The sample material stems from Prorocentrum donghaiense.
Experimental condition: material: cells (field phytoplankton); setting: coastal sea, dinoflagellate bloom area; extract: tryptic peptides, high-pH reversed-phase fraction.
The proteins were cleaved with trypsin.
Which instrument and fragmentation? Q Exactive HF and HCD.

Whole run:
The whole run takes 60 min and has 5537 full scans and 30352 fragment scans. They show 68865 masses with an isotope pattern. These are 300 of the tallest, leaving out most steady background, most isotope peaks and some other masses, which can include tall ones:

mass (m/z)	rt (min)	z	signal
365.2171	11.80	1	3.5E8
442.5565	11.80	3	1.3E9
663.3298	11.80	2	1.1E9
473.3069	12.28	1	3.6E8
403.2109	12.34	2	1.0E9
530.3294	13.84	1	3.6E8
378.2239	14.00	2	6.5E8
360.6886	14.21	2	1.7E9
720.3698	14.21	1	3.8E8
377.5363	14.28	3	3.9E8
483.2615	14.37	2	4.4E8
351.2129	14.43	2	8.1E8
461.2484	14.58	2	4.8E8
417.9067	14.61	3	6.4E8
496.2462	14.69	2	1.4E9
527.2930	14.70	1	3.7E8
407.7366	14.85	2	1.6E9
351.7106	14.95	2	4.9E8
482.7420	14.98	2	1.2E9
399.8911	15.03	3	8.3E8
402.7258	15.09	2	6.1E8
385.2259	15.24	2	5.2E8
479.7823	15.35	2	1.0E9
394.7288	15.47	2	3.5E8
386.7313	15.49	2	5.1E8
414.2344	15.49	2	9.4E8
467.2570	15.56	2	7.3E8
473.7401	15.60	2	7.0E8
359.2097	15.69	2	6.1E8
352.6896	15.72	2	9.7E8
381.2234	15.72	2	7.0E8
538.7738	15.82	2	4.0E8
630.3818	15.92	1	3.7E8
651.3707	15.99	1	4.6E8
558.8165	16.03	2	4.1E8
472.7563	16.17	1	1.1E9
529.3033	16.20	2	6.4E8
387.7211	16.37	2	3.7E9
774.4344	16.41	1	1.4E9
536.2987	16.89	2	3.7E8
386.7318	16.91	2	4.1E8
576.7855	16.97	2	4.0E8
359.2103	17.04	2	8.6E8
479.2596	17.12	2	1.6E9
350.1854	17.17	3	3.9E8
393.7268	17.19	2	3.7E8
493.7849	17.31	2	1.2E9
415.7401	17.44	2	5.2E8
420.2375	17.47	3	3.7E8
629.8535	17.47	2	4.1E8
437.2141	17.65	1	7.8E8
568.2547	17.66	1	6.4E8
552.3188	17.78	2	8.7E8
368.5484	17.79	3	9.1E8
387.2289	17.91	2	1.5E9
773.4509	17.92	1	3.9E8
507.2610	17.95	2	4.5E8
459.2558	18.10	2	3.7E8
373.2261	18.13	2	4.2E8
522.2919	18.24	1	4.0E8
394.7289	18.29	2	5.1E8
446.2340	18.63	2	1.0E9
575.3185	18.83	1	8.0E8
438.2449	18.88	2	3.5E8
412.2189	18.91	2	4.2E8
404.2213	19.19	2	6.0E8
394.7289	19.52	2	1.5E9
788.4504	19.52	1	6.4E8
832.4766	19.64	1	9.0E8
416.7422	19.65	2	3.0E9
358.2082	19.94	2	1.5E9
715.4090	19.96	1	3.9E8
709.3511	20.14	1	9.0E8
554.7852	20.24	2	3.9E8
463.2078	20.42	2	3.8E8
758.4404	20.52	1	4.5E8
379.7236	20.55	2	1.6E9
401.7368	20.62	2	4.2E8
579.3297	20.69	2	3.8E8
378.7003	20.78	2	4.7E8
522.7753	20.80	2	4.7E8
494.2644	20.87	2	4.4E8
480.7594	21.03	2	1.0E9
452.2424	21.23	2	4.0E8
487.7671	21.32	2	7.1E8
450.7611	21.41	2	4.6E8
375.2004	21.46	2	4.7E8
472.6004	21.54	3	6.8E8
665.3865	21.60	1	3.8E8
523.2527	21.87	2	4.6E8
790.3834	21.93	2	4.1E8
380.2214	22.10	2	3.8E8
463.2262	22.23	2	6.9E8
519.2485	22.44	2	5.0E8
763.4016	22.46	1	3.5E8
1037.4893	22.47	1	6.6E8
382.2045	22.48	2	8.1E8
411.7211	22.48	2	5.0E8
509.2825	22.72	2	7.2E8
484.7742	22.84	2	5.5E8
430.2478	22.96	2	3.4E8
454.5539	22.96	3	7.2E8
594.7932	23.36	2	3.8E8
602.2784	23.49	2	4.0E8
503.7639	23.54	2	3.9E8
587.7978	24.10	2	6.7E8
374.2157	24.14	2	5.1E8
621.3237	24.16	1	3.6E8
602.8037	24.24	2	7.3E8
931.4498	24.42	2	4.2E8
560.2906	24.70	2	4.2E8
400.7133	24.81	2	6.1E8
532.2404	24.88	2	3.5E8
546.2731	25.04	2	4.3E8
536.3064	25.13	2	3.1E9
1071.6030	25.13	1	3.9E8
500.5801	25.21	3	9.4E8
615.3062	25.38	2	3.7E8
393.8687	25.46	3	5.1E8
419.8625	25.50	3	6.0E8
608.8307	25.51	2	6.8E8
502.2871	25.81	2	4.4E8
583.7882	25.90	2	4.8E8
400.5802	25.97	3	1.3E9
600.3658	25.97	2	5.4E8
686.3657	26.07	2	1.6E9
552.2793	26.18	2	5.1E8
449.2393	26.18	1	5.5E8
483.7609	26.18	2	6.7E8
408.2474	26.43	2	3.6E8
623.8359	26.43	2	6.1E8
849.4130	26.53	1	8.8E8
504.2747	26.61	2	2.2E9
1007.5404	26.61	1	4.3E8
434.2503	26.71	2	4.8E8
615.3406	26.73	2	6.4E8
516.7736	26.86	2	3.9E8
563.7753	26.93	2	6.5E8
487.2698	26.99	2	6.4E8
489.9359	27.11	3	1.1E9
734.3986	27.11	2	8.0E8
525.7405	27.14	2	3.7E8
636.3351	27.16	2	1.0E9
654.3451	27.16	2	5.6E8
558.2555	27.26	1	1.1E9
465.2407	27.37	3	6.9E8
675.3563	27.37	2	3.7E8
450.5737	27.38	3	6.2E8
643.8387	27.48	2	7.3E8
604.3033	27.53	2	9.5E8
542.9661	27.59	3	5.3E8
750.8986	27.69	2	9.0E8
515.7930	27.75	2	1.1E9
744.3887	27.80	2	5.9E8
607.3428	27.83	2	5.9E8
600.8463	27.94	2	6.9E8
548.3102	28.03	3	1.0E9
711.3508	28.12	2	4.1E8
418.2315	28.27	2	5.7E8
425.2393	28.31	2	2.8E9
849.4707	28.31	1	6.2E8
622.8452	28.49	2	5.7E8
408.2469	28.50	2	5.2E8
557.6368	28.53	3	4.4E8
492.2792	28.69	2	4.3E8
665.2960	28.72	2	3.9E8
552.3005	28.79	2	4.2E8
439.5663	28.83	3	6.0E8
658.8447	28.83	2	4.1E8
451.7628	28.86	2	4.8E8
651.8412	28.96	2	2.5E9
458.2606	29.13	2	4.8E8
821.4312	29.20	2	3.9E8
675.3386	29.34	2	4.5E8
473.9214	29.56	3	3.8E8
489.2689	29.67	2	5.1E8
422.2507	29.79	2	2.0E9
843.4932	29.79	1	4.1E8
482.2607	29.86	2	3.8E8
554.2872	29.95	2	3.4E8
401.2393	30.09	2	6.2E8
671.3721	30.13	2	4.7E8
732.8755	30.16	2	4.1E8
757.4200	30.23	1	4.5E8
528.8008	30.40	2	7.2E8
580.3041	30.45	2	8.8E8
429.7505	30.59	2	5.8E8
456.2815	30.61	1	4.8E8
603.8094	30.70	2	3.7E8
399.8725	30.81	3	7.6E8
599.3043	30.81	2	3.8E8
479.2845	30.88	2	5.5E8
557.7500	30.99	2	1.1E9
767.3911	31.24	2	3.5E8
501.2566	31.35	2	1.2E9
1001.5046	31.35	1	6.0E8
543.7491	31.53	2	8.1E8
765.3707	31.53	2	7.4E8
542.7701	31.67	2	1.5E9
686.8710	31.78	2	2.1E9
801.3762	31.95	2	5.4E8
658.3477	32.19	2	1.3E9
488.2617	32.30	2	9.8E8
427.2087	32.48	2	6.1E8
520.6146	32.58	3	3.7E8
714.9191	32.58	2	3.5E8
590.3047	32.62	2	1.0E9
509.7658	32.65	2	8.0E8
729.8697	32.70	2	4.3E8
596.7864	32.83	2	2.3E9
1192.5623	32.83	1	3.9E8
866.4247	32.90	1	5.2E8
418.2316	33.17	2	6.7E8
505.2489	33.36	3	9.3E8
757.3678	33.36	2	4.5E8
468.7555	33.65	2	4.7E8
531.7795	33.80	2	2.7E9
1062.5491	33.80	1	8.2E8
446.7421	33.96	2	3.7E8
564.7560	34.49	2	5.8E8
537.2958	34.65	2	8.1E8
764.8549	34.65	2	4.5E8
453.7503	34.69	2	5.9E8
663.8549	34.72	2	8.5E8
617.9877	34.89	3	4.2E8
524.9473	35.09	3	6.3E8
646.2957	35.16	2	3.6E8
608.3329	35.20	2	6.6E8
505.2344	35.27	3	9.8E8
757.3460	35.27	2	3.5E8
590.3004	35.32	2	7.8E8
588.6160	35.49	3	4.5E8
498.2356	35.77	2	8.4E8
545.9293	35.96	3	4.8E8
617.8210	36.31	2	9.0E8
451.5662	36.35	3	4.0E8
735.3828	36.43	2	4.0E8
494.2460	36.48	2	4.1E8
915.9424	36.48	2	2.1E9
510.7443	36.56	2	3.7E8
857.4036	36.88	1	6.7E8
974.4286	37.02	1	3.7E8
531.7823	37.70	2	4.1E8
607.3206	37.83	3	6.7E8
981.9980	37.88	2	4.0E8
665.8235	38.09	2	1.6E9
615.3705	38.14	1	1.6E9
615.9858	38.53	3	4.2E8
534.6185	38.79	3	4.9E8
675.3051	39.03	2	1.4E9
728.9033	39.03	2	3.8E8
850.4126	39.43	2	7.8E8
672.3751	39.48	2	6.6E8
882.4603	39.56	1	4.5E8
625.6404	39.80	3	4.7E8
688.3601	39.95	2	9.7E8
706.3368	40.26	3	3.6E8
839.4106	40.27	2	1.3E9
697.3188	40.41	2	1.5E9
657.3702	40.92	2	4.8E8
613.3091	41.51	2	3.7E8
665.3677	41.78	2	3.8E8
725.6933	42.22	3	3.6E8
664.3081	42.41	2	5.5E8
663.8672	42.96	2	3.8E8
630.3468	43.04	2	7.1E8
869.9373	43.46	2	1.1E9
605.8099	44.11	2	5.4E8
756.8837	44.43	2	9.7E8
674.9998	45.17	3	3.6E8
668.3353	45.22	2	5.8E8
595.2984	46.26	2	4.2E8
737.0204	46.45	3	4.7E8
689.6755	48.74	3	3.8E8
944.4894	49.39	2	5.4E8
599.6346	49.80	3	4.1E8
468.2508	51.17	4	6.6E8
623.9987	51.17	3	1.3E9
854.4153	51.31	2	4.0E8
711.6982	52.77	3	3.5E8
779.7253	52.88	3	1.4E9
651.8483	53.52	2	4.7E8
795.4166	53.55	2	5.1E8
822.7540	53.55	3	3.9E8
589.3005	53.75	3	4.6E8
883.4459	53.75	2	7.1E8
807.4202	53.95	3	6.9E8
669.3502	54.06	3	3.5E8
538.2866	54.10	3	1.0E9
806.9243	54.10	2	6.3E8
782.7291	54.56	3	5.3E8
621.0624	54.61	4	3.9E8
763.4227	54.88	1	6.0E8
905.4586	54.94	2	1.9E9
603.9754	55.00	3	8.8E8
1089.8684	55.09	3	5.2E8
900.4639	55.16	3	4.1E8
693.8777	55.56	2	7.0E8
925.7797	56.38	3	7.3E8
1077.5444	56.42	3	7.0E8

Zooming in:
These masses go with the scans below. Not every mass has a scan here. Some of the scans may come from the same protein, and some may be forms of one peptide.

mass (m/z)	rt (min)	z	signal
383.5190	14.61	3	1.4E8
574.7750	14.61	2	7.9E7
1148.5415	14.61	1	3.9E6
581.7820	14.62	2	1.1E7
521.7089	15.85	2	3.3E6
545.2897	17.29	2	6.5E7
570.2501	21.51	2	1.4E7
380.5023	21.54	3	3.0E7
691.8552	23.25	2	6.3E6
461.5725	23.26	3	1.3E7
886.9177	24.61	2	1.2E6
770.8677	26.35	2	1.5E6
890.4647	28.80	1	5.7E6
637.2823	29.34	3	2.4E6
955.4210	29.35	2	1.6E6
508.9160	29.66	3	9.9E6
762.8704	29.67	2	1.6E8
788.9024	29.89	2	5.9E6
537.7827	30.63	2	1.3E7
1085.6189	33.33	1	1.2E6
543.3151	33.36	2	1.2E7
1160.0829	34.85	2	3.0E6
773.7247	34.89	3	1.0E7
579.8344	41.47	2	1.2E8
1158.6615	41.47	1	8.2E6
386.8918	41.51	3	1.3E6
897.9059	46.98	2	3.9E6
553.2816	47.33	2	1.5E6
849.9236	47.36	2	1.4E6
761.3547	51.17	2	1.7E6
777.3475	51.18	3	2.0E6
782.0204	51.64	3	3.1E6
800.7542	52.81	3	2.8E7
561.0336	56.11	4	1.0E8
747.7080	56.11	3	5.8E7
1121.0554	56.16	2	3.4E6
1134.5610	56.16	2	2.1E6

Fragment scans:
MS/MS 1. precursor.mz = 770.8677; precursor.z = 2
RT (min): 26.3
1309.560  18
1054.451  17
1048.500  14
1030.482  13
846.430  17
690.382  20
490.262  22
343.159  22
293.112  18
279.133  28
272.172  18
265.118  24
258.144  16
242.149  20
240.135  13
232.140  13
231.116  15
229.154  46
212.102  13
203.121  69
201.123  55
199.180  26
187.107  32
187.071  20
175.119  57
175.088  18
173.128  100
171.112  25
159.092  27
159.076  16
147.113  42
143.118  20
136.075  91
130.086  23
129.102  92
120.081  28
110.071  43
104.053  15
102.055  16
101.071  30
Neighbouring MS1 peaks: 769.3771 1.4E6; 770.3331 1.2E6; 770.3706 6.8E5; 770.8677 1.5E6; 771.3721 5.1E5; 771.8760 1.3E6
Fragment assignments:
imm(Q) 101.071
imm(E) 102.055
y1-H2O 129.102
y1-NH3 130.086
imm(Y) 136.075
y1 147.113
imm(W) 159.092
a2 173.128
b2 201.123
y2-NH3 258.144
y4 490.262
y7 846.430
y8 1048.500
Possible sequences:
1. TVYEW(ox)EQVNTQK (40%)
From: Histidine kinase/HSP90-like ATPase domain-containing protein (PCOR1329_LOCUS69504, A0ABN9WQ13, Prorocentrum cordatum), if the peptide is right

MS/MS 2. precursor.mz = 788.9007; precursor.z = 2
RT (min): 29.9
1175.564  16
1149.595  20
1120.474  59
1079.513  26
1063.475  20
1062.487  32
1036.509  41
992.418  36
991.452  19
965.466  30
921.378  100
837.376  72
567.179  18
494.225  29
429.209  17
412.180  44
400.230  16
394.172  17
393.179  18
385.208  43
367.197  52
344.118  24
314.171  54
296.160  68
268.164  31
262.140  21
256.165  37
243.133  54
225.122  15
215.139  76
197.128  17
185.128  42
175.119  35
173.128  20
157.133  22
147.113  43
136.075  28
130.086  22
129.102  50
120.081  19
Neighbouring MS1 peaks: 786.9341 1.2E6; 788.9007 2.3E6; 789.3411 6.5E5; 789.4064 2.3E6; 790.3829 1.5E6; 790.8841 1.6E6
Fragment assignments:
y1-H2O 129.102
y1-NH3 130.086
y1 147.113
internal LA-CO 157.133
internal LA 185.128
a2 215.139
b2-H2O 225.122
b2 243.133
internal LAA 256.165
y2 262.140
b3-H2O 296.160
b3 314.171
b4-H2O 367.197
b4 385.208
y3 393.179
y4 494.225
y7 837.376
y8-NH3 991.452
y9-NH3 1062.487
y9 1079.513
y10-NH3 1175.564
Possible sequences:
1. ELAALAK(carb)SQQTMDK (80%)
From: Uncharacterized protein (PCOR1329_LOCUS66718, A0ABN9WF44, Prorocentrum cordatum), if the peptide is right

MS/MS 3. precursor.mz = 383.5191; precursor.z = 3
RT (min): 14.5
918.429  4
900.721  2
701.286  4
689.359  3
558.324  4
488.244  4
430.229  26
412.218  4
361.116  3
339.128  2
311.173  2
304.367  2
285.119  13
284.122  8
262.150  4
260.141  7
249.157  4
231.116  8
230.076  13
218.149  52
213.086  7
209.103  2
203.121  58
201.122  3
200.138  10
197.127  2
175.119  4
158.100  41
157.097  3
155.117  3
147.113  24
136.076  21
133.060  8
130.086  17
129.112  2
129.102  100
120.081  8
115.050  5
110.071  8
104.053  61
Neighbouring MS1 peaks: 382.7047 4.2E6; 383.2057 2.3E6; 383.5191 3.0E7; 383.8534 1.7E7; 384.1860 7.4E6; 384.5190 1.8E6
Fragment assignments:
imm(M) 104.053
internal GG 115.050
y1-H2O 129.102
y1-NH3 130.086
y1 147.113
internal VG 157.097
y2-H2O 200.138
y2-NH3 201.122
a2 203.121
internal PD 213.086
y2 218.149
internal GGD 230.076
b2 231.116
a3 260.141
internal PDA 284.122
internal GGDM 361.116
y4-H2O 412.218
y4 430.229
y5 558.324
y6 689.359
y9 918.429
Possible sequences:
1. MVGGDMKPDAK (95%)
From: Uncharacterized protein (PCOR1329_LOCUS85755, A0ABN9YIH1, Prorocentrum cordatum)

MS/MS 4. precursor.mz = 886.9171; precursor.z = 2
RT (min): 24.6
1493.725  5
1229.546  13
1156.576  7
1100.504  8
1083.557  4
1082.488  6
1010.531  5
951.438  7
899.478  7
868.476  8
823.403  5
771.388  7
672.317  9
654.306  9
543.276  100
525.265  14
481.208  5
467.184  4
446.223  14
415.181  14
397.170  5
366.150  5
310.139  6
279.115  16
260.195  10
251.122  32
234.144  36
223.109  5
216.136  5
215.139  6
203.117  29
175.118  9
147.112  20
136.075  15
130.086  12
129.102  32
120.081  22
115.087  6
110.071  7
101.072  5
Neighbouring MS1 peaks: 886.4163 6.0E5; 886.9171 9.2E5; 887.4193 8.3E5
Fragment assignments:
imm(Q) 101.072
imm(F) 120.081
y1-H2O 129.102
y1-NH3 130.086
imm(Y) 136.075
y1 147.112
y2-H2O 216.136
y2 234.144
a2 251.122
b2 279.115
internal PPD 310.139
b3 366.150
internal PPDS 397.170
y4 446.223
y5-H2O 525.265
y5 543.276
y6-H2O 654.306
y6 672.317
y7 771.388
y8 899.478
b9-H2O 1082.488
b9 1100.504
y10 1156.576
b10 1229.546
Possible sequences:
1. FMSSYEQKVEPPDSK at M+1 (99%)
From: Matrin-type domain-containing protein (PCOR1329_LOCUS42129, A0ABN9TTA9, Prorocentrum cordatum)

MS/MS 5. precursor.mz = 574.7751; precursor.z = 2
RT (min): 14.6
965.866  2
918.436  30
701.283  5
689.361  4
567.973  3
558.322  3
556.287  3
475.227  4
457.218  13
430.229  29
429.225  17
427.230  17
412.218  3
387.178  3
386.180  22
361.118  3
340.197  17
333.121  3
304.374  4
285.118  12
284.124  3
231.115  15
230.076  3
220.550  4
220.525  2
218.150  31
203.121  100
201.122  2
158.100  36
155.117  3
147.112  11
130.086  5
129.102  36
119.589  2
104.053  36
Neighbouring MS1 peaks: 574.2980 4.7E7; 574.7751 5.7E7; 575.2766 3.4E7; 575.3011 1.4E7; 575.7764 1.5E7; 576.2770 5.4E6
Same neutral mass as scan 3, at another charge and at about the same time. Shared peaks include that scan's b2, y1, y2, y4, y5, y6 and y9.
Fragment assignments:
imm(M) 104.053
y1-H2O 129.102
y1-NH3 130.086
y1 147.112
y2-NH3 201.122
a2 203.121
y2 218.150
internal GGD 230.076
b2 231.115
internal PDA 284.124
internal GGDM 361.118
y4-H2O 412.218
y4 430.229
y5 558.322
y6 689.361
y9 918.436
Possible sequences:
1. MVGGDMKPDAK (95%)
From: Uncharacterized protein (PCOR1329_LOCUS85755, A0ABN9YIH1, Prorocentrum cordatum)

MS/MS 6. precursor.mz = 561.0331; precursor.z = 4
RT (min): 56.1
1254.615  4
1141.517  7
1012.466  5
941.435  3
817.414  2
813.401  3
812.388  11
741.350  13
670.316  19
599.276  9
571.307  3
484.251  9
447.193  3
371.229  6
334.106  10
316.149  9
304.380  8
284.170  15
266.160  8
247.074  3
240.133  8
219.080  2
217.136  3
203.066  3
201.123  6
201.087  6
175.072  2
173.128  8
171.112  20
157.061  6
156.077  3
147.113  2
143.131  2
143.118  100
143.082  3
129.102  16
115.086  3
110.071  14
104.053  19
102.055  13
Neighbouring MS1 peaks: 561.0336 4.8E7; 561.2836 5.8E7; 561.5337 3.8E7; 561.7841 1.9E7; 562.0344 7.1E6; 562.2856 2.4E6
Fragment assignments:
imm(E) 102.055
imm(M) 104.053
imm(H) 110.071
y1-H2O 129.102
y1 147.113
y2-H2O 266.160
y2 284.170
internal ADM(ox) 334.106
internal KLE 371.229
internal IADM(ox) 447.193
y4 484.251
y5 599.276
y6 670.316
y7 741.350
y8 812.388
b16-NH3++ 813.401
y9 941.435
y10 1012.466
y11 1141.517
Possible sequences:
1. ALIADM(ox)IDKLEAEAAADAEHK (99%)
From: Uncharacterized protein (PCOR1329_LOCUS66718, A0ABN9WF44, Prorocentrum cordatum)

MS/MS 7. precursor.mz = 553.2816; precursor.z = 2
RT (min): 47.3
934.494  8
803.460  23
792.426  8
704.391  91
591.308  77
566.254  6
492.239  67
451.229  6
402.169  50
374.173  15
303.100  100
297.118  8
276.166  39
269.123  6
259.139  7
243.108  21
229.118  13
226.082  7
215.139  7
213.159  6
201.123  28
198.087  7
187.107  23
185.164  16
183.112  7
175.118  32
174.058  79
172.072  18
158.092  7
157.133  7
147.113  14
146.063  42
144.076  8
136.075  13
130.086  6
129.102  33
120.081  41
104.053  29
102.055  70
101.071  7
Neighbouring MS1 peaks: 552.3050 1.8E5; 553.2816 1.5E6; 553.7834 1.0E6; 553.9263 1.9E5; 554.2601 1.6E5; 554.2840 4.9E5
Fragment assignments:
imm(E) 102.055
imm(M) 104.053
a1 146.063
y1-NH3 158.092
b1 174.058
y1 175.118
internal VL-CO 185.164
internal VS 187.107
internal EV-CO 201.123
internal VL 213.159
internal EV 229.118
y2-NH3 259.139
y2 276.166
b2 303.100
a3 374.173
b3 402.169
y4 492.239
y5 591.308
y6 704.391
y7 803.460
Possible sequences:
1. (ac)-MEVLVSETR (99%)
From: Uncharacterized protein (PCOR1329_LOCUS41973, A0ABN9TST8, Prorocentrum cordatum)

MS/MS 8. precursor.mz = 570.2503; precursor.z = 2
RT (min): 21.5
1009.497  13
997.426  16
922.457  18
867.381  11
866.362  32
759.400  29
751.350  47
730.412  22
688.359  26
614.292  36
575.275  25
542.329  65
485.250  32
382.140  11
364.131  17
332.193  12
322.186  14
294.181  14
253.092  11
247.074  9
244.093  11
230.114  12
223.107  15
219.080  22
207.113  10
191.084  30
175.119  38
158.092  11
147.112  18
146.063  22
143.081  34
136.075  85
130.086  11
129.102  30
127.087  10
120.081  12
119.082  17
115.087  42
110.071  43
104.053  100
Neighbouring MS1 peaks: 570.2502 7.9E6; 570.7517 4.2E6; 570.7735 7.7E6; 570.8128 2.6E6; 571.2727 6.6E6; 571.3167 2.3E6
Fragment assignments:
imm(M) 104.053
imm(H) 110.071
a2 115.087
imm(F) 120.081
imm(Y) 136.075
b2 143.081
y1-NH3 158.092
y1 175.119
internal MD-CO 219.080
internal MD 247.074
internal DH 253.092
y2 322.186
y3 485.250
y4 614.292
y5 751.350
y7 997.426
Possible sequences:
1. AAMDHEYFR (99%)
From: Cyclin-dependent kinase 2 homolog (PCOR1329_LOCUS55208, A0ABN9V9I5, Prorocentrum cordatum)

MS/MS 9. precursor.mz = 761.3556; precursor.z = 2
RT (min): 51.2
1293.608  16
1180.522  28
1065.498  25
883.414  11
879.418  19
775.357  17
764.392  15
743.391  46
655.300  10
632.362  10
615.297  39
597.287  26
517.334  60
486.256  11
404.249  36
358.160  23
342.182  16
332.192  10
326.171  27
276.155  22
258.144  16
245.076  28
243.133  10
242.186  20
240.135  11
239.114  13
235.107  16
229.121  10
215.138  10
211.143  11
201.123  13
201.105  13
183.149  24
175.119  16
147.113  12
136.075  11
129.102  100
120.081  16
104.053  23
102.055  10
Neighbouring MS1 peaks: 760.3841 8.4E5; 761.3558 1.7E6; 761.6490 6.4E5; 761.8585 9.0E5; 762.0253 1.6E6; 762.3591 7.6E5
Fragment assignments:
imm(E) 102.055
imm(M) 104.053
imm(F) 120.081
y1 175.119
a2 201.105
internal PLD 326.171
b3 342.182
internal DEL 358.160
y6 764.392
y7 879.418
y8 1065.498
y9 1180.522
y10 1293.608
Possible sequences:
1. MPLDWDELEFAR (99%)
From: RRM domain-containing protein (PCOR1329_LOCUS36041, A0ABN9T6G9, Prorocentrum cordatum)

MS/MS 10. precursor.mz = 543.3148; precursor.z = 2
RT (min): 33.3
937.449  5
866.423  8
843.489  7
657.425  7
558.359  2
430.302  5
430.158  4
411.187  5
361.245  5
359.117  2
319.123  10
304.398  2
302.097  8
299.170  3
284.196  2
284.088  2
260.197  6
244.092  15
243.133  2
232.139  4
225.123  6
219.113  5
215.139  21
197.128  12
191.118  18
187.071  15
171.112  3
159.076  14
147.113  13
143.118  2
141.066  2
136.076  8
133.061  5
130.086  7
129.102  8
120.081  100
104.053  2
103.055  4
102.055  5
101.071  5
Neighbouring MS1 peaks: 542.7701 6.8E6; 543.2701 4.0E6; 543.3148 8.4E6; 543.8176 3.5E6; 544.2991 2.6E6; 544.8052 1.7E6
Fragment assignments:
imm(Q) 101.071
a1 102.055
y1-H2O 129.102
y1-NH3 130.086
y1 147.113
a2 215.139
b2-H2O 225.123
b2 243.133
y2 260.197
internal AVL 284.196
internal AVQ 299.170
b4-H2O 411.187
y4 430.302
y5 558.359
y6 657.425
y8 843.489
Possible sequences:
1. ELDAVQAVLK (95%)
From: Uncharacterized protein (PCOR1329_LOCUS66718, A0ABN9WF44, Prorocentrum cordatum)

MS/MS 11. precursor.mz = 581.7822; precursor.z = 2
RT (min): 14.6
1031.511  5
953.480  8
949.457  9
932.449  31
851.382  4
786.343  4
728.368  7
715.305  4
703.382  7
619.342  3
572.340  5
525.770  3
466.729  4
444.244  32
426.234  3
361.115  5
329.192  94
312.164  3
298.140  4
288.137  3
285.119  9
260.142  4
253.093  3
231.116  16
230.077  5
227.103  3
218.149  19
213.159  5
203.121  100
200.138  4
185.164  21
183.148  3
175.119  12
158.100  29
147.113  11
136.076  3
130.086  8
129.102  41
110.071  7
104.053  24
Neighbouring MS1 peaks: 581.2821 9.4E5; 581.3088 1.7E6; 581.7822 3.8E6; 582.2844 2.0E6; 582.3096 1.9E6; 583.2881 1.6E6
Fragment assignments: none
Possible sequences: no confident match

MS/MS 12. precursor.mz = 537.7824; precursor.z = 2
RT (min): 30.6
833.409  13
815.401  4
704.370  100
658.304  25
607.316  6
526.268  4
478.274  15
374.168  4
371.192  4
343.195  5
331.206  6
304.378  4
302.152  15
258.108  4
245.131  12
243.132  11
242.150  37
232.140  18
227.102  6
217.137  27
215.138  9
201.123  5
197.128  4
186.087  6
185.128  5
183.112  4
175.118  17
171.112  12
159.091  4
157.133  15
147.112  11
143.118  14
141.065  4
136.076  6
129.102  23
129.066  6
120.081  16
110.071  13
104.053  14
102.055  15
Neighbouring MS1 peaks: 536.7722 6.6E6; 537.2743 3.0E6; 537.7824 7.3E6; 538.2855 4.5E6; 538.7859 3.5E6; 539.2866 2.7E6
Fragment assignments:
imm(E) 102.055
imm(F) 120.081
b2 129.066
internal GL-CO 143.118
internal GL 171.112
y1 175.118
internal LE-CO 215.138
internal EP 227.102
y2 232.140
b3 242.150
internal LE 243.132
y3 331.206
a4 343.195
b4 371.192
internal PEF 374.168
y4 478.274
y5 607.316
y6 704.370
y7-H2O 815.401
y7 833.409
Possible sequences:
1. AGLEPEFVGR (99%)
From: AAA+ ATPase domain-containing protein (PCOR1329_LOCUS2507, A0ABN9PFK6, Prorocentrum cordatum)

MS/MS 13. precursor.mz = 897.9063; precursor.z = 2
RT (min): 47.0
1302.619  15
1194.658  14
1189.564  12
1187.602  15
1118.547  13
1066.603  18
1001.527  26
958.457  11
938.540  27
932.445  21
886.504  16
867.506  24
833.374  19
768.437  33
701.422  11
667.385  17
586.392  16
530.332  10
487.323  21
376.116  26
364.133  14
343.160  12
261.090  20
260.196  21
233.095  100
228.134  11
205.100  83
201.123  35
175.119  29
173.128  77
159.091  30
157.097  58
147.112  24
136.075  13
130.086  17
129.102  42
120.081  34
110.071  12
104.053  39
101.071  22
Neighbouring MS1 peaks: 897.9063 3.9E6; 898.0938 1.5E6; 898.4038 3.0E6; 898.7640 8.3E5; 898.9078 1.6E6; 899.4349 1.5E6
Fragment assignments: none
Possible sequences: unassigned

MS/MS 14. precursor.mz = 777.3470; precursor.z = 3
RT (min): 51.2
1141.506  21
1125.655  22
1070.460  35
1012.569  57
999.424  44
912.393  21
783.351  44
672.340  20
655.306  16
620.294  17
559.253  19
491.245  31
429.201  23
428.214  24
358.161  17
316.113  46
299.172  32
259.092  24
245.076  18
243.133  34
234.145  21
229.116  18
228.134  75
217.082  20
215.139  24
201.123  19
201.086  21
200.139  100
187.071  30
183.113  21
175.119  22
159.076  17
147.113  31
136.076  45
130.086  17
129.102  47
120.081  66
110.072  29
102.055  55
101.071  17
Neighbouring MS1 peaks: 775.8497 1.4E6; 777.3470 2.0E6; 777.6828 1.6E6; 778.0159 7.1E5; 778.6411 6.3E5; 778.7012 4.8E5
Fragment assignments:
imm(Q) 101.071
imm(E) 102.055
y1-H2O 129.102
y1-NH3 130.086
imm(Y) 136.076
y1 147.113
internal AS 159.076
internal IS-H2O 183.113
a2 200.139
internal AE 201.086
internal IS 201.123
internal SE 217.082
b2 228.134
y2 234.145
internal EE 259.092
b3 299.172
b4 428.214
y4 491.245
b5 559.253
y5 620.294
b6-NH3 655.306
b6 672.340
y6 783.351
y7 912.393
y8 999.424
y9 1070.460
y10 1141.506
Possible sequences:
1. NLAEMISTEEAAASEYEEQSK (99%)
From: Uncharacterized protein (PCOR1329_LOCUS66718, A0ABN9WF44, Prorocentrum cordatum)

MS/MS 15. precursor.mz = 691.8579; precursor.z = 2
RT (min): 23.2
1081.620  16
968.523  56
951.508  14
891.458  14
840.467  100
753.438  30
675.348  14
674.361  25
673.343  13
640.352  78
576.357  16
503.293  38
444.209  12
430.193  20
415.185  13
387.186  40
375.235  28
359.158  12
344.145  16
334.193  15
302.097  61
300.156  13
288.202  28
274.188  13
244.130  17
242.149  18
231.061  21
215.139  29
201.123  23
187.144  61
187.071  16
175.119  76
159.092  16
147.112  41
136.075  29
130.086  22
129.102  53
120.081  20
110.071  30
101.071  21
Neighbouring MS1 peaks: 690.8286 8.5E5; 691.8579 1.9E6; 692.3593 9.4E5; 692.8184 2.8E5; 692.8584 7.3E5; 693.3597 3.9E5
Fragment assignments:
imm(Q) 101.071
imm(H) 110.071
y1 175.119
b2 187.071
internal SL 201.123
internal N(deam)D 231.061
internal LQ 242.149
y2 274.188
b3 302.097
internal N(deam)DL 344.145
y3 375.235
a4 387.186
b4 415.185
internal DLQS 444.209
y4 503.293
y5 640.352
y6 753.438
y7 840.467
y8-NH3 951.508
y8 968.523
y9 1081.620
Possible sequences:
1. AN(deam)DLQSLHQTVR (98%)
From: Superoxide dismutase (PCOR1329_LOCUS57460, A0ABN9VJ71, Prorocentrum cordatum)

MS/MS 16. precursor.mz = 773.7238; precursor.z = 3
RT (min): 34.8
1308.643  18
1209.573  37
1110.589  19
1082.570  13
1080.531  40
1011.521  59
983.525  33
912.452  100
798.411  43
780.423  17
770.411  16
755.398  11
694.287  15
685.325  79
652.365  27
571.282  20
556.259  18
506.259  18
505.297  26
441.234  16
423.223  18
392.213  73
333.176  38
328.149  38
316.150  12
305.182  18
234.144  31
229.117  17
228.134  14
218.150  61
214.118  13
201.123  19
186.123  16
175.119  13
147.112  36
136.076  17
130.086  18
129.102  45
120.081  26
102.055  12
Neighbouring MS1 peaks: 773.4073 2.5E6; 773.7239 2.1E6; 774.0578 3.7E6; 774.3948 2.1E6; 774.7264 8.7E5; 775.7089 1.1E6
Fragment assignments:
imm(E) 102.055
imm(F) 120.081
y1-H2O 129.102
y1-NH3 130.086
y1 147.112
internal NV-CO 186.123
internal IS 201.123
internal NV 214.118
internal NI 228.134
internal VE 229.117
y2 234.144
y3 305.182
y4 392.213
y5 505.297
b9++ 506.259
b5 571.282
y6 652.365
b6 685.325
a7 770.411
y7 780.423
b7 798.411
b8 912.452
a9 983.525
b9 1011.521
y10 1080.531
b10 1110.589
y11 1209.573
y12 1308.643
Possible sequences:
1. RLGEDNINVVEGNEQFISASK (99%)
From: Serine protease 1 (PRSS1, P00760, Bos taurus), a common contaminant

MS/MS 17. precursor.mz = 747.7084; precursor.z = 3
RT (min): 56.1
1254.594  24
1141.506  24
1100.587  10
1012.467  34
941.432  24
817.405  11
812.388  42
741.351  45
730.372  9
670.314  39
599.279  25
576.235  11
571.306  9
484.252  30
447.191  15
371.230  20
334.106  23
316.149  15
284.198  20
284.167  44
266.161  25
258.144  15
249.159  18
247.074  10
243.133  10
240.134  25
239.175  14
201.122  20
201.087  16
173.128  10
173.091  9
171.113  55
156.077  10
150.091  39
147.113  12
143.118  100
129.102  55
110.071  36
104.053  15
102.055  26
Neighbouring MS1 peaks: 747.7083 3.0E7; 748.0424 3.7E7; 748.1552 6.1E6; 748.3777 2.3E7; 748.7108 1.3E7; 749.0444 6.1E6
Same neutral mass as scan 6, in a different charge state and at about the same time. The peaks in common include that scan's y4, y5, y6, y7, y8, y9, y10 and y11.
Fragment assignments:
imm(E) 102.055
imm(M) 104.053
imm(H) 110.071
y1-H2O 129.102
y1 147.113
internal EA-CO 173.091
internal EA 201.087
internal LE 243.133
y2-H2O 266.161
internal ADM(ox) 334.106
internal KLE 371.230
internal IADM(ox) 447.191
y4 484.252
y5 599.279
y6 670.314
y7 741.351
y8 812.388
y9 941.432
y10 1012.467
y11 1141.506
y12 1254.594
Possible sequences:
1. ALIADM(ox)IDKLEAEAAADAEHK (99%)
From: Uncharacterized protein (PCOR1329_LOCUS66718, A0ABN9WF44, Prorocentrum cordatum)

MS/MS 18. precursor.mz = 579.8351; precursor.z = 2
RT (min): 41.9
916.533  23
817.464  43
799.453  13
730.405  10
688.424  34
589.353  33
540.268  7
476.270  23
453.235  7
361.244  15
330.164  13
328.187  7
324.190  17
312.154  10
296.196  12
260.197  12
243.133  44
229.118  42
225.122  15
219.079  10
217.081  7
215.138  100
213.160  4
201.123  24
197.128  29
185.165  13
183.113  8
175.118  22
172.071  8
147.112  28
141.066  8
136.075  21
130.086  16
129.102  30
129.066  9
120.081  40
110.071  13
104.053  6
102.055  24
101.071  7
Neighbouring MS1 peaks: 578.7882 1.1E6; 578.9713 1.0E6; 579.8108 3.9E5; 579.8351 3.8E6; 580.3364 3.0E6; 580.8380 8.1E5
Fragment assignments:
a1 102.055
y1-H2O 129.102
y1-NH3 130.086
y1 147.112
internal LV-CO 185.165
internal VE-CO 201.123
internal LV 213.160
a2 215.138
internal DT 217.081
b2-H2O 225.122
internal VE 229.118
b2 243.133
y2 260.197
internal IDT-H2O 312.154
b3-H2O 324.190
internal VEV 328.187
internal IDT 330.164
y3 361.244
b4-H2O 453.235
y4 476.270
y5 589.353
y6 688.424
y7-H2O 799.453
y7 817.464
y8 916.533
Possible sequences:
1. ELVEVIDTLK (99%)
From: Uncharacterized protein (PCOR1329_LOCUS66718, A0ABN9WF44, Prorocentrum cordatum)

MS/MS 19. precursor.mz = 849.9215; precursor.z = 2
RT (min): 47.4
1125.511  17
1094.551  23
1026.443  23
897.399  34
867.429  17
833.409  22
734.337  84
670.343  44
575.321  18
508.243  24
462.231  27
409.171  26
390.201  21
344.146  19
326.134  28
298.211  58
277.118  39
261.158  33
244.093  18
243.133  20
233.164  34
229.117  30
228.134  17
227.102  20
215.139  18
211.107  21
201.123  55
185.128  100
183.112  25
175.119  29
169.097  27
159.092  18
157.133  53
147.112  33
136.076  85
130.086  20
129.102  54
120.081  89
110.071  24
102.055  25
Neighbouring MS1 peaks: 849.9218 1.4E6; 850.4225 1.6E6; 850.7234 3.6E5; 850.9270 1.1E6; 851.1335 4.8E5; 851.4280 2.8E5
Fragment assignments:
imm(E) 102.055
imm(F) 120.081
y1-H2O 129.102
y1-NH3 130.086
imm(Y) 136.076
y1 147.112
a2 157.133
b2 185.128
internal EV-CO 201.123
internal EV-H2O 211.107
internal PE 227.102
internal EV 229.117
internal LF-CO 233.164
internal LF 261.158
internal FE 277.118
b3 298.211
internal LFE 390.201
y3 409.171
y4 508.243
y6-CH4SO 670.343
y6 734.337
y7 897.399
y8 1026.443
y9 1125.511
Possible sequences:
1. ALLFEVEYPEVM(ox)DK (99%)
From: Matrin-type domain-containing protein (PCOR1329_LOCUS42129, A0ABN9TTA9, Prorocentrum cordatum)

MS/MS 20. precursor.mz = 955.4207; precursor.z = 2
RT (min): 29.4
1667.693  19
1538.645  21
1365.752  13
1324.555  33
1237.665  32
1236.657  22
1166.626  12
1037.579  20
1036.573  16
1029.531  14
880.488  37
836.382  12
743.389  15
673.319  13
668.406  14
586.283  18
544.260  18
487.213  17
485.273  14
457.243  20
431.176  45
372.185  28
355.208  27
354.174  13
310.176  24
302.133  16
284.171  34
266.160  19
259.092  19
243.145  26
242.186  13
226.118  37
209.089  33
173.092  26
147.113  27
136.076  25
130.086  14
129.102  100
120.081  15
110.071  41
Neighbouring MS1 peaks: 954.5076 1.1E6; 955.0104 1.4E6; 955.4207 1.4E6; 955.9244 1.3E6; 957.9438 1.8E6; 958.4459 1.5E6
Fragment assignments:
imm(F) 120.081
y1-H2O 129.102
y1-NH3 130.086
imm(Y) 136.076
y1 147.113
b2-NH3 226.118
b2 243.145
y2 310.176
b3-H2O 354.174
b3 372.185
y3 457.243
b4 487.213
b5 586.283
y5 673.319
y6 836.382
b11 1324.555
y12 1538.645
y13 1667.693
Possible sequences:
1. NKEDVTEEEYSEFYK (99%)
From: Histidine kinase/HSP90-like ATPase domain-containing protein (PCOR1329_LOCUS69504, A0ABN9WQ13, Prorocentrum cordatum)

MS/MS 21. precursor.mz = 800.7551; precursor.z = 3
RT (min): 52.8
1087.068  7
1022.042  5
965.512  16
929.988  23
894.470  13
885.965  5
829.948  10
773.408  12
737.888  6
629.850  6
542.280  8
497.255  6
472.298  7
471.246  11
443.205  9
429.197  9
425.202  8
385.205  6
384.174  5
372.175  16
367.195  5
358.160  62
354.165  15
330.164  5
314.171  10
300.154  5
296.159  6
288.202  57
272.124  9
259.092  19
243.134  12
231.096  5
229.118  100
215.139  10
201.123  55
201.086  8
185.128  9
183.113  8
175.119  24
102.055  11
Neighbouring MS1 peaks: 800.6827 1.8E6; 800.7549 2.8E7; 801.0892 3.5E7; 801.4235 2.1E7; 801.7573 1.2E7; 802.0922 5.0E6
Fragment assignments: none
Possible sequences: no reliable match

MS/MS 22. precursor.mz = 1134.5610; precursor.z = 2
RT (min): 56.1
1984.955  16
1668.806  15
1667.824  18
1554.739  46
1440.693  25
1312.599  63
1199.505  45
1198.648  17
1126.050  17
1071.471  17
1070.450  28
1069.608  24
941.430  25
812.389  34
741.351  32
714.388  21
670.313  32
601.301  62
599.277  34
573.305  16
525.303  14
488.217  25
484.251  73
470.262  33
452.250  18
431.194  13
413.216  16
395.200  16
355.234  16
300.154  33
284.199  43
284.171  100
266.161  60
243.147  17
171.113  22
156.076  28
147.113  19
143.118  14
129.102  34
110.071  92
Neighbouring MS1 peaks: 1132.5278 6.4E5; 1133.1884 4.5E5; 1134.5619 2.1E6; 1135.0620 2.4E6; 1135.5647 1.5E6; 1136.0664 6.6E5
Fragment assignments:
imm(H) 110.071
y1-H2O 129.102
y1 147.113
y2-H2O 266.161
y2 284.171
internal IAD 300.154
y3-H2O 395.200
y3 413.216
internal IADM 431.194
y4 484.251
y5 599.277
y6 670.313
y7 741.351
y8 812.389
y9 941.430
p-NH3++ 1126.050
b19 1984.955
Possible sequences:
1. ALIADMIDK(carb)LEAEAAADAEHK (20%)
2. (carb)-ALIADMIDKLEAEAAADAEHK (10%)
The peaks do not settle the modification site.
From: Uncharacterized protein (PCOR1329_LOCUS66718, A0ABN9WF44, Prorocentrum cordatum), if the peptide is right

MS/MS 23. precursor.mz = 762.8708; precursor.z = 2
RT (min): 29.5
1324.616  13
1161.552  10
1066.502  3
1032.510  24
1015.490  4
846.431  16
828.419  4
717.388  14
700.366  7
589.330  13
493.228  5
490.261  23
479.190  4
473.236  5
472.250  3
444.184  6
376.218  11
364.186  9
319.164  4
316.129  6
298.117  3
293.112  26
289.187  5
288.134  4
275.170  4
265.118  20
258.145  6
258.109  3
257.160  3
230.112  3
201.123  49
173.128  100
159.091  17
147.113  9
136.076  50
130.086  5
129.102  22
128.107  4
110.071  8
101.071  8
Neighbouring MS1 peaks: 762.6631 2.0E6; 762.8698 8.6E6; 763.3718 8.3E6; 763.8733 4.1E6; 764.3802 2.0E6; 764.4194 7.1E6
Fragment assignments:
imm(Q) 101.071
y1-H2O 129.102
y1-NH3 130.086
imm(Y) 136.076
y1 147.113
imm(W) 159.091
a2 173.128
b2 201.123
internal TQ 230.112
y2-H2O 257.160
internal EQ 258.109
y2-NH3 258.145
internal YE-CO 265.118
y2 275.170
internal EW-CO 288.134
internal YE 293.112
internal EW-H2O 298.117
internal EW 316.129
b3 364.186
y3 376.218
internal WEQ 444.184
y4-H2O 472.250
y4-NH3 473.236
internal YEW 479.190
y4 490.261
b4 493.228
y5 589.330
y6-NH3 700.366
y6 717.388
y7-H2O 828.419
y7 846.431
y8-NH3 1015.490
y8 1032.510
y9 1161.552
y10 1324.616
Possible sequences:
1. TVYEWEQVNTQK (99%)
From: Histidine kinase/HSP90-like ATPase domain-containing protein (PCOR1329_LOCUS69504, A0ABN9WQ13, Prorocentrum cordatum)

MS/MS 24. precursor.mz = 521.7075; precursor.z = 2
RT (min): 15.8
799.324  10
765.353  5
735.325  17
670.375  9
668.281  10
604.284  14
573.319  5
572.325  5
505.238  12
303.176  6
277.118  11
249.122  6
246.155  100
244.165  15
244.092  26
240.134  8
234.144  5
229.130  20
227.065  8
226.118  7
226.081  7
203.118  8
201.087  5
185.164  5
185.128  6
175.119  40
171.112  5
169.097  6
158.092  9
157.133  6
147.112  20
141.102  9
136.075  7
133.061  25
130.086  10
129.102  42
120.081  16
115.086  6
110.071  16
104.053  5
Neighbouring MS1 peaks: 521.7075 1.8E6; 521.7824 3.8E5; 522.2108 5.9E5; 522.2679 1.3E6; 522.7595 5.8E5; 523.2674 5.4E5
Fragment assignments:
imm(M) 104.053
y1-NH3 158.092
y1 175.119
b2-H2O 226.081
b2-NH3 227.065
b2 244.092
y3 303.176
y6-CH4SO 604.284
y6 668.281
y7-CH4SO 735.325
y7 799.324
Possible sequences:
1. DQMSM(ox)MAGR (50%)
2. DQMSMM(ox)AGR (45%)
The peaks do not settle the modification site.
From: Histidine kinase/HSP90-like ATPase domain-containing protein (PCOR1329_LOCUS69504, A0ABN9WQ13, Prorocentrum cordatum)

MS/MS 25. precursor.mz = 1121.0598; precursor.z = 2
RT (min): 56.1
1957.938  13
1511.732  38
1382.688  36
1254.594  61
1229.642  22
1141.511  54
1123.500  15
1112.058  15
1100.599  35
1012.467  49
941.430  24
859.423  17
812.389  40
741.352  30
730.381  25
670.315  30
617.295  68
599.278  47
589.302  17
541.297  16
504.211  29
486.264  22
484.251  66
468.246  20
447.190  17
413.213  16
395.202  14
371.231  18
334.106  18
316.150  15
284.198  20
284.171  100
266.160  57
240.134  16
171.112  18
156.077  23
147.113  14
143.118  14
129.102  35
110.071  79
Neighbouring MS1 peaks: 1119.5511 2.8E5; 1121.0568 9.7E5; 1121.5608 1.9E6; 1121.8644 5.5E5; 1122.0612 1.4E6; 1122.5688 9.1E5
The same neutral mass as scan 17, at another charge and at about the same time. Shared peaks include that scan's y5, y6, y7, y8, y9, y10, y11 and y12.
Fragment assignments:
imm(H) 110.071
y1-H2O 129.102
y1 147.113
y2-H2O 266.160
y2 284.171
internal ADM(ox) 334.106
internal KLE 371.231
y3-H2O 395.202
y3 413.213
internal IADM(ox) 447.190
y4 484.251
y5 599.278
y6 670.315
y7 741.352
y8 812.389
b8 859.423
y9 941.430
y10 1012.467
b10 1100.599
p-H2O++ 1112.058
y11-H2O 1123.500
y11 1141.511
b11 1229.642
y12 1254.594
y13 1382.688
b19 1957.938
Possible sequences:
1. ALIADM(ox)IDKLEAEAAADAEHK (99%)
From: Uncharacterized protein (PCOR1329_LOCUS66718, A0ABN9WF44, Prorocentrum cordatum)

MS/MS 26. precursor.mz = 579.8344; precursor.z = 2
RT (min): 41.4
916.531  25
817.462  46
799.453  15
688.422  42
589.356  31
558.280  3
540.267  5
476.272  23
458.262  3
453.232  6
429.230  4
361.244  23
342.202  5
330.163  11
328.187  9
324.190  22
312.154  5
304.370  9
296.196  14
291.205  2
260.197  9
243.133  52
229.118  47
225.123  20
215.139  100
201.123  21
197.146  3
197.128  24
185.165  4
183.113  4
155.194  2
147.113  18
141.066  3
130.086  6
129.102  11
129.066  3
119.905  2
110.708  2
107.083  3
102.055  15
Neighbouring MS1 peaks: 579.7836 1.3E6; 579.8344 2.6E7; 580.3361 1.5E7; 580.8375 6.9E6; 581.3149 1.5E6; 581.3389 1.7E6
The same precursor as scan 18. The peaks in common include that scan's y1, y2, y3, y4, y5, y6, y7 and y8.
Fragment assignments:
a1 102.055
y1-H2O 129.102
y1-NH3 130.086
y1 147.113
internal VE-CO 201.123
a2 215.139
b2-H2O 225.123
internal VE 229.118
b2 243.133
y2 260.197
internal IDT-H2O 312.154
b3-H2O 324.190
internal VEV 328.187
internal IDT 330.163
b3 342.202
y3 361.244
b4-H2O 453.232
y4-H2O 458.262
y4 476.272
y5 589.356
y6 688.422
y7-H2O 799.453
y7 817.462
y8 916.531
Possible sequences:
1. ELVEVIDTLK (99%)
From: Uncharacterized protein (PCOR1329_LOCUS66718, A0ABN9WF44, Prorocentrum cordatum)

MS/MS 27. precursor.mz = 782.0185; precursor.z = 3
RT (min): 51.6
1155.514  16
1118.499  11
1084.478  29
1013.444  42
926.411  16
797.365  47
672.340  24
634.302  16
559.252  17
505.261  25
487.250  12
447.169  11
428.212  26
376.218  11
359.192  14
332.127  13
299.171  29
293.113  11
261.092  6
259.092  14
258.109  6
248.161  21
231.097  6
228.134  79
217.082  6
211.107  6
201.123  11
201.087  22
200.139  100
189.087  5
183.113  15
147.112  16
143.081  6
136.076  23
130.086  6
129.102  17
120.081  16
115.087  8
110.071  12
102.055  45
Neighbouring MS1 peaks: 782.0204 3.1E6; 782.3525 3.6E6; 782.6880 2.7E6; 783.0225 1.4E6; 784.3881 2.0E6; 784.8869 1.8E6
Fragment assignments: none
Possible sequences: none found

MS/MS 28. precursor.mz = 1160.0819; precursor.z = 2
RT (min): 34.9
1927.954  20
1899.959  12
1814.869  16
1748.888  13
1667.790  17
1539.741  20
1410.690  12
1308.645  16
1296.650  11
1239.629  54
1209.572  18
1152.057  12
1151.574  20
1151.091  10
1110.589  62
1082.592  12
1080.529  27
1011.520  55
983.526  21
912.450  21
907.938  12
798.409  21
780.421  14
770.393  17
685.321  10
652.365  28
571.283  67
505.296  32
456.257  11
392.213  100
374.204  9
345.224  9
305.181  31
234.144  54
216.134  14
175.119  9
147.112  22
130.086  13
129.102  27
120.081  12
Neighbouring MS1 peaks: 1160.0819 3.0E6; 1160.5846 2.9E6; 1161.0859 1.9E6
The same neutral mass as scan 16, at another charge and at about the same time. Shared peaks include scan 16's y3, y4, y5, y6, y7, y10, y11 and y12.
Fragment assignments:
imm(F) 120.081
y1-H2O 129.102
y1-NH3 130.086
y1 147.112
y2-H2O 216.134
y2 234.144
y3 305.181
y4-H2O 374.204
y4 392.213
b4 456.257
y5 505.296
b5 571.283
y6 652.365
b6 685.321
y7 780.421
b7 798.409
b16++ 907.938
b8 912.450
a9 983.526
b9 1011.520
y10 1080.529
a10 1082.592
b10 1110.589
p-NH3++ 1151.574
y11 1209.572
b11 1239.629
b12 1296.650
y12 1308.645
b13 1410.690
b14 1539.741
b15 1667.790
y16 1748.888
b16 1814.869
a17 1899.959
b17 1927.954
Possible sequences:
1. RLGEDNINVVEGNEQFISASK (99%)
From: Serine protease 1 (PRSS1, P00760, Bos taurus), a common contaminant

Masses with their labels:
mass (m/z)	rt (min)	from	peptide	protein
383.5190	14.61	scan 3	MVGGDMKPDAK	Uncharacterized protein (A0ABN9YIH1)
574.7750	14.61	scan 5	MVGGDMKPDAK	Uncharacterized protein (A0ABN9YIH1)
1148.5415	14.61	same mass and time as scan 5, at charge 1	MVGGDMKPDAK	Uncharacterized protein (A0ABN9YIH1)
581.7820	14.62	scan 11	unknown	-
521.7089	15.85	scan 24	DQMSM(ox)MAGR (site uncertain)	Histidine kinase/HSP90-like ATPase domain-containing protein (A0ABN9WQ13)
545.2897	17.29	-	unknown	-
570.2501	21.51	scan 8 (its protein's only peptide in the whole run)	AAMDHEYFR	Cyclin-dependent kinase 2 homolog (A0ABN9V9I5) (rests on one peptide)
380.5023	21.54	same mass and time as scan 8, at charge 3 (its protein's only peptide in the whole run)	AAMDHEYFR	Cyclin-dependent kinase 2 homolog (A0ABN9V9I5) (rests on one peptide)
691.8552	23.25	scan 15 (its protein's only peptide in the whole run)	AN(deam)DLQSLHQTVR	Superoxide dismutase (A0ABN9VJ71) (rests on one peptide)
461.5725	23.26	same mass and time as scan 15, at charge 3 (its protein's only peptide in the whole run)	AN(deam)DLQSLHQTVR	Superoxide dismutase (A0ABN9VJ71) (rests on one peptide)
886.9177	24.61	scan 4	FMSSYEQKVEPPDSK at M+1	Matrin-type domain-containing protein (A0ABN9TTA9)
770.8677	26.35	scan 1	TVYEW(ox)EQVNTQK (only a guess)	Histidine kinase/HSP90-like ATPase domain-containing protein (A0ABN9WQ13), if the peptide is right
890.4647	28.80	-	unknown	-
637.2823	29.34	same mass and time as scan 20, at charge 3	NKEDVTEEEYSEFYK	Histidine kinase/HSP90-like ATPase domain-containing protein (A0ABN9WQ13)
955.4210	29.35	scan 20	NKEDVTEEEYSEFYK	Histidine kinase/HSP90-like ATPase domain-containing protein (A0ABN9WQ13)
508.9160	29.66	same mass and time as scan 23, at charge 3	TVYEWEQVNTQK	Histidine kinase/HSP90-like ATPase domain-containing protein (A0ABN9WQ13)
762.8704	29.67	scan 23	TVYEWEQVNTQK	Histidine kinase/HSP90-like ATPase domain-containing protein (A0ABN9WQ13)
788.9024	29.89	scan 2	ELAALAK(carb)SQQTMDK (uncertain)	Uncharacterized protein (A0ABN9WF44), if the peptide is right
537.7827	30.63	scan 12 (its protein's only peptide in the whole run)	AGLEPEFVGR	AAA+ ATPase domain-containing protein (A0ABN9PFK6) (rests on one peptide)
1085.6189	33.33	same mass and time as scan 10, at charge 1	ELDAVQAVLK	Uncharacterized protein (A0ABN9WF44)
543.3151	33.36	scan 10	ELDAVQAVLK	Uncharacterized protein (A0ABN9WF44)
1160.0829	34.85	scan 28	RLGEDNINVVEGNEQFISASK	PRSS1 of Bos taurus, a contaminant
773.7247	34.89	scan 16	RLGEDNINVVEGNEQFISASK	PRSS1 of Bos taurus, a contaminant
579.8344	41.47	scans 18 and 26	ELVEVIDTLK	Uncharacterized protein (A0ABN9WF44)
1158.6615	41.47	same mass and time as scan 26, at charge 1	ELVEVIDTLK	Uncharacterized protein (A0ABN9WF44)
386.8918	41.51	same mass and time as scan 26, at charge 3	ELVEVIDTLK	Uncharacterized protein (A0ABN9WF44)
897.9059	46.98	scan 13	unknown	-
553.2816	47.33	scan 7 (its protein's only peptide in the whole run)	(ac)-MEVLVSETR	Uncharacterized protein (A0ABN9TST8) (rests on one peptide)
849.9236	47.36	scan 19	ALLFEVEYPEVM(ox)DK	Matrin-type domain-containing protein (A0ABN9TTA9)
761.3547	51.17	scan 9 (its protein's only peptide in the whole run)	MPLDWDELEFAR	RRM domain-containing protein (A0ABN9T6G9) (rests on one peptide)
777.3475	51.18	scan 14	NLAEMISTEEAAASEYEEQSK	Uncharacterized protein (A0ABN9WF44)
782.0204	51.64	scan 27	unknown	-
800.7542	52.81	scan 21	unknown	-
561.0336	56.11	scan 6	ALIADM(ox)IDKLEAEAAADAEHK	Uncharacterized protein (A0ABN9WF44)
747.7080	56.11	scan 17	ALIADM(ox)IDKLEAEAAADAEHK	Uncharacterized protein (A0ABN9WF44)
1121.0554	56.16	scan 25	ALIADM(ox)IDKLEAEAAADAEHK	Uncharacterized protein (A0ABN9WF44)
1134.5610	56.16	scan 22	ALIADMIDK(carb)LEAEAAADAEHK (only a guess)	Uncharacterized protein (A0ABN9WF44), if the peptide is right

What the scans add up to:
- Scans 4 and 19: 2 peptides of Matrin-type domain-containing protein (PCOR1329_LOCUS42129, A0ABN9TTA9, Prorocentrum cordatum). These scans cover residues 130-143 and 150-164 of its 241 residues.
- Scans 6, 10, 14, 17, 18, 25 and 26: 4 peptides of Uncharacterized protein (PCOR1329_LOCUS66718, A0ABN9WF44, Prorocentrum cordatum). These scans cover residues 128-137, 398-418, 544-564 and 604-613 of its 668 residues. Scans 2 and 22 may belong here too.
- Scans 20, 23 and 24: 3 peptides of Histidine kinase/HSP90-like ATPase domain-containing protein (PCOR1329_LOCUS69504, A0ABN9WQ13, Prorocentrum cordatum). These scans cover residues 301-312, 318-332 and 687-695 of its 800 residues. Scan 1 may belong here too.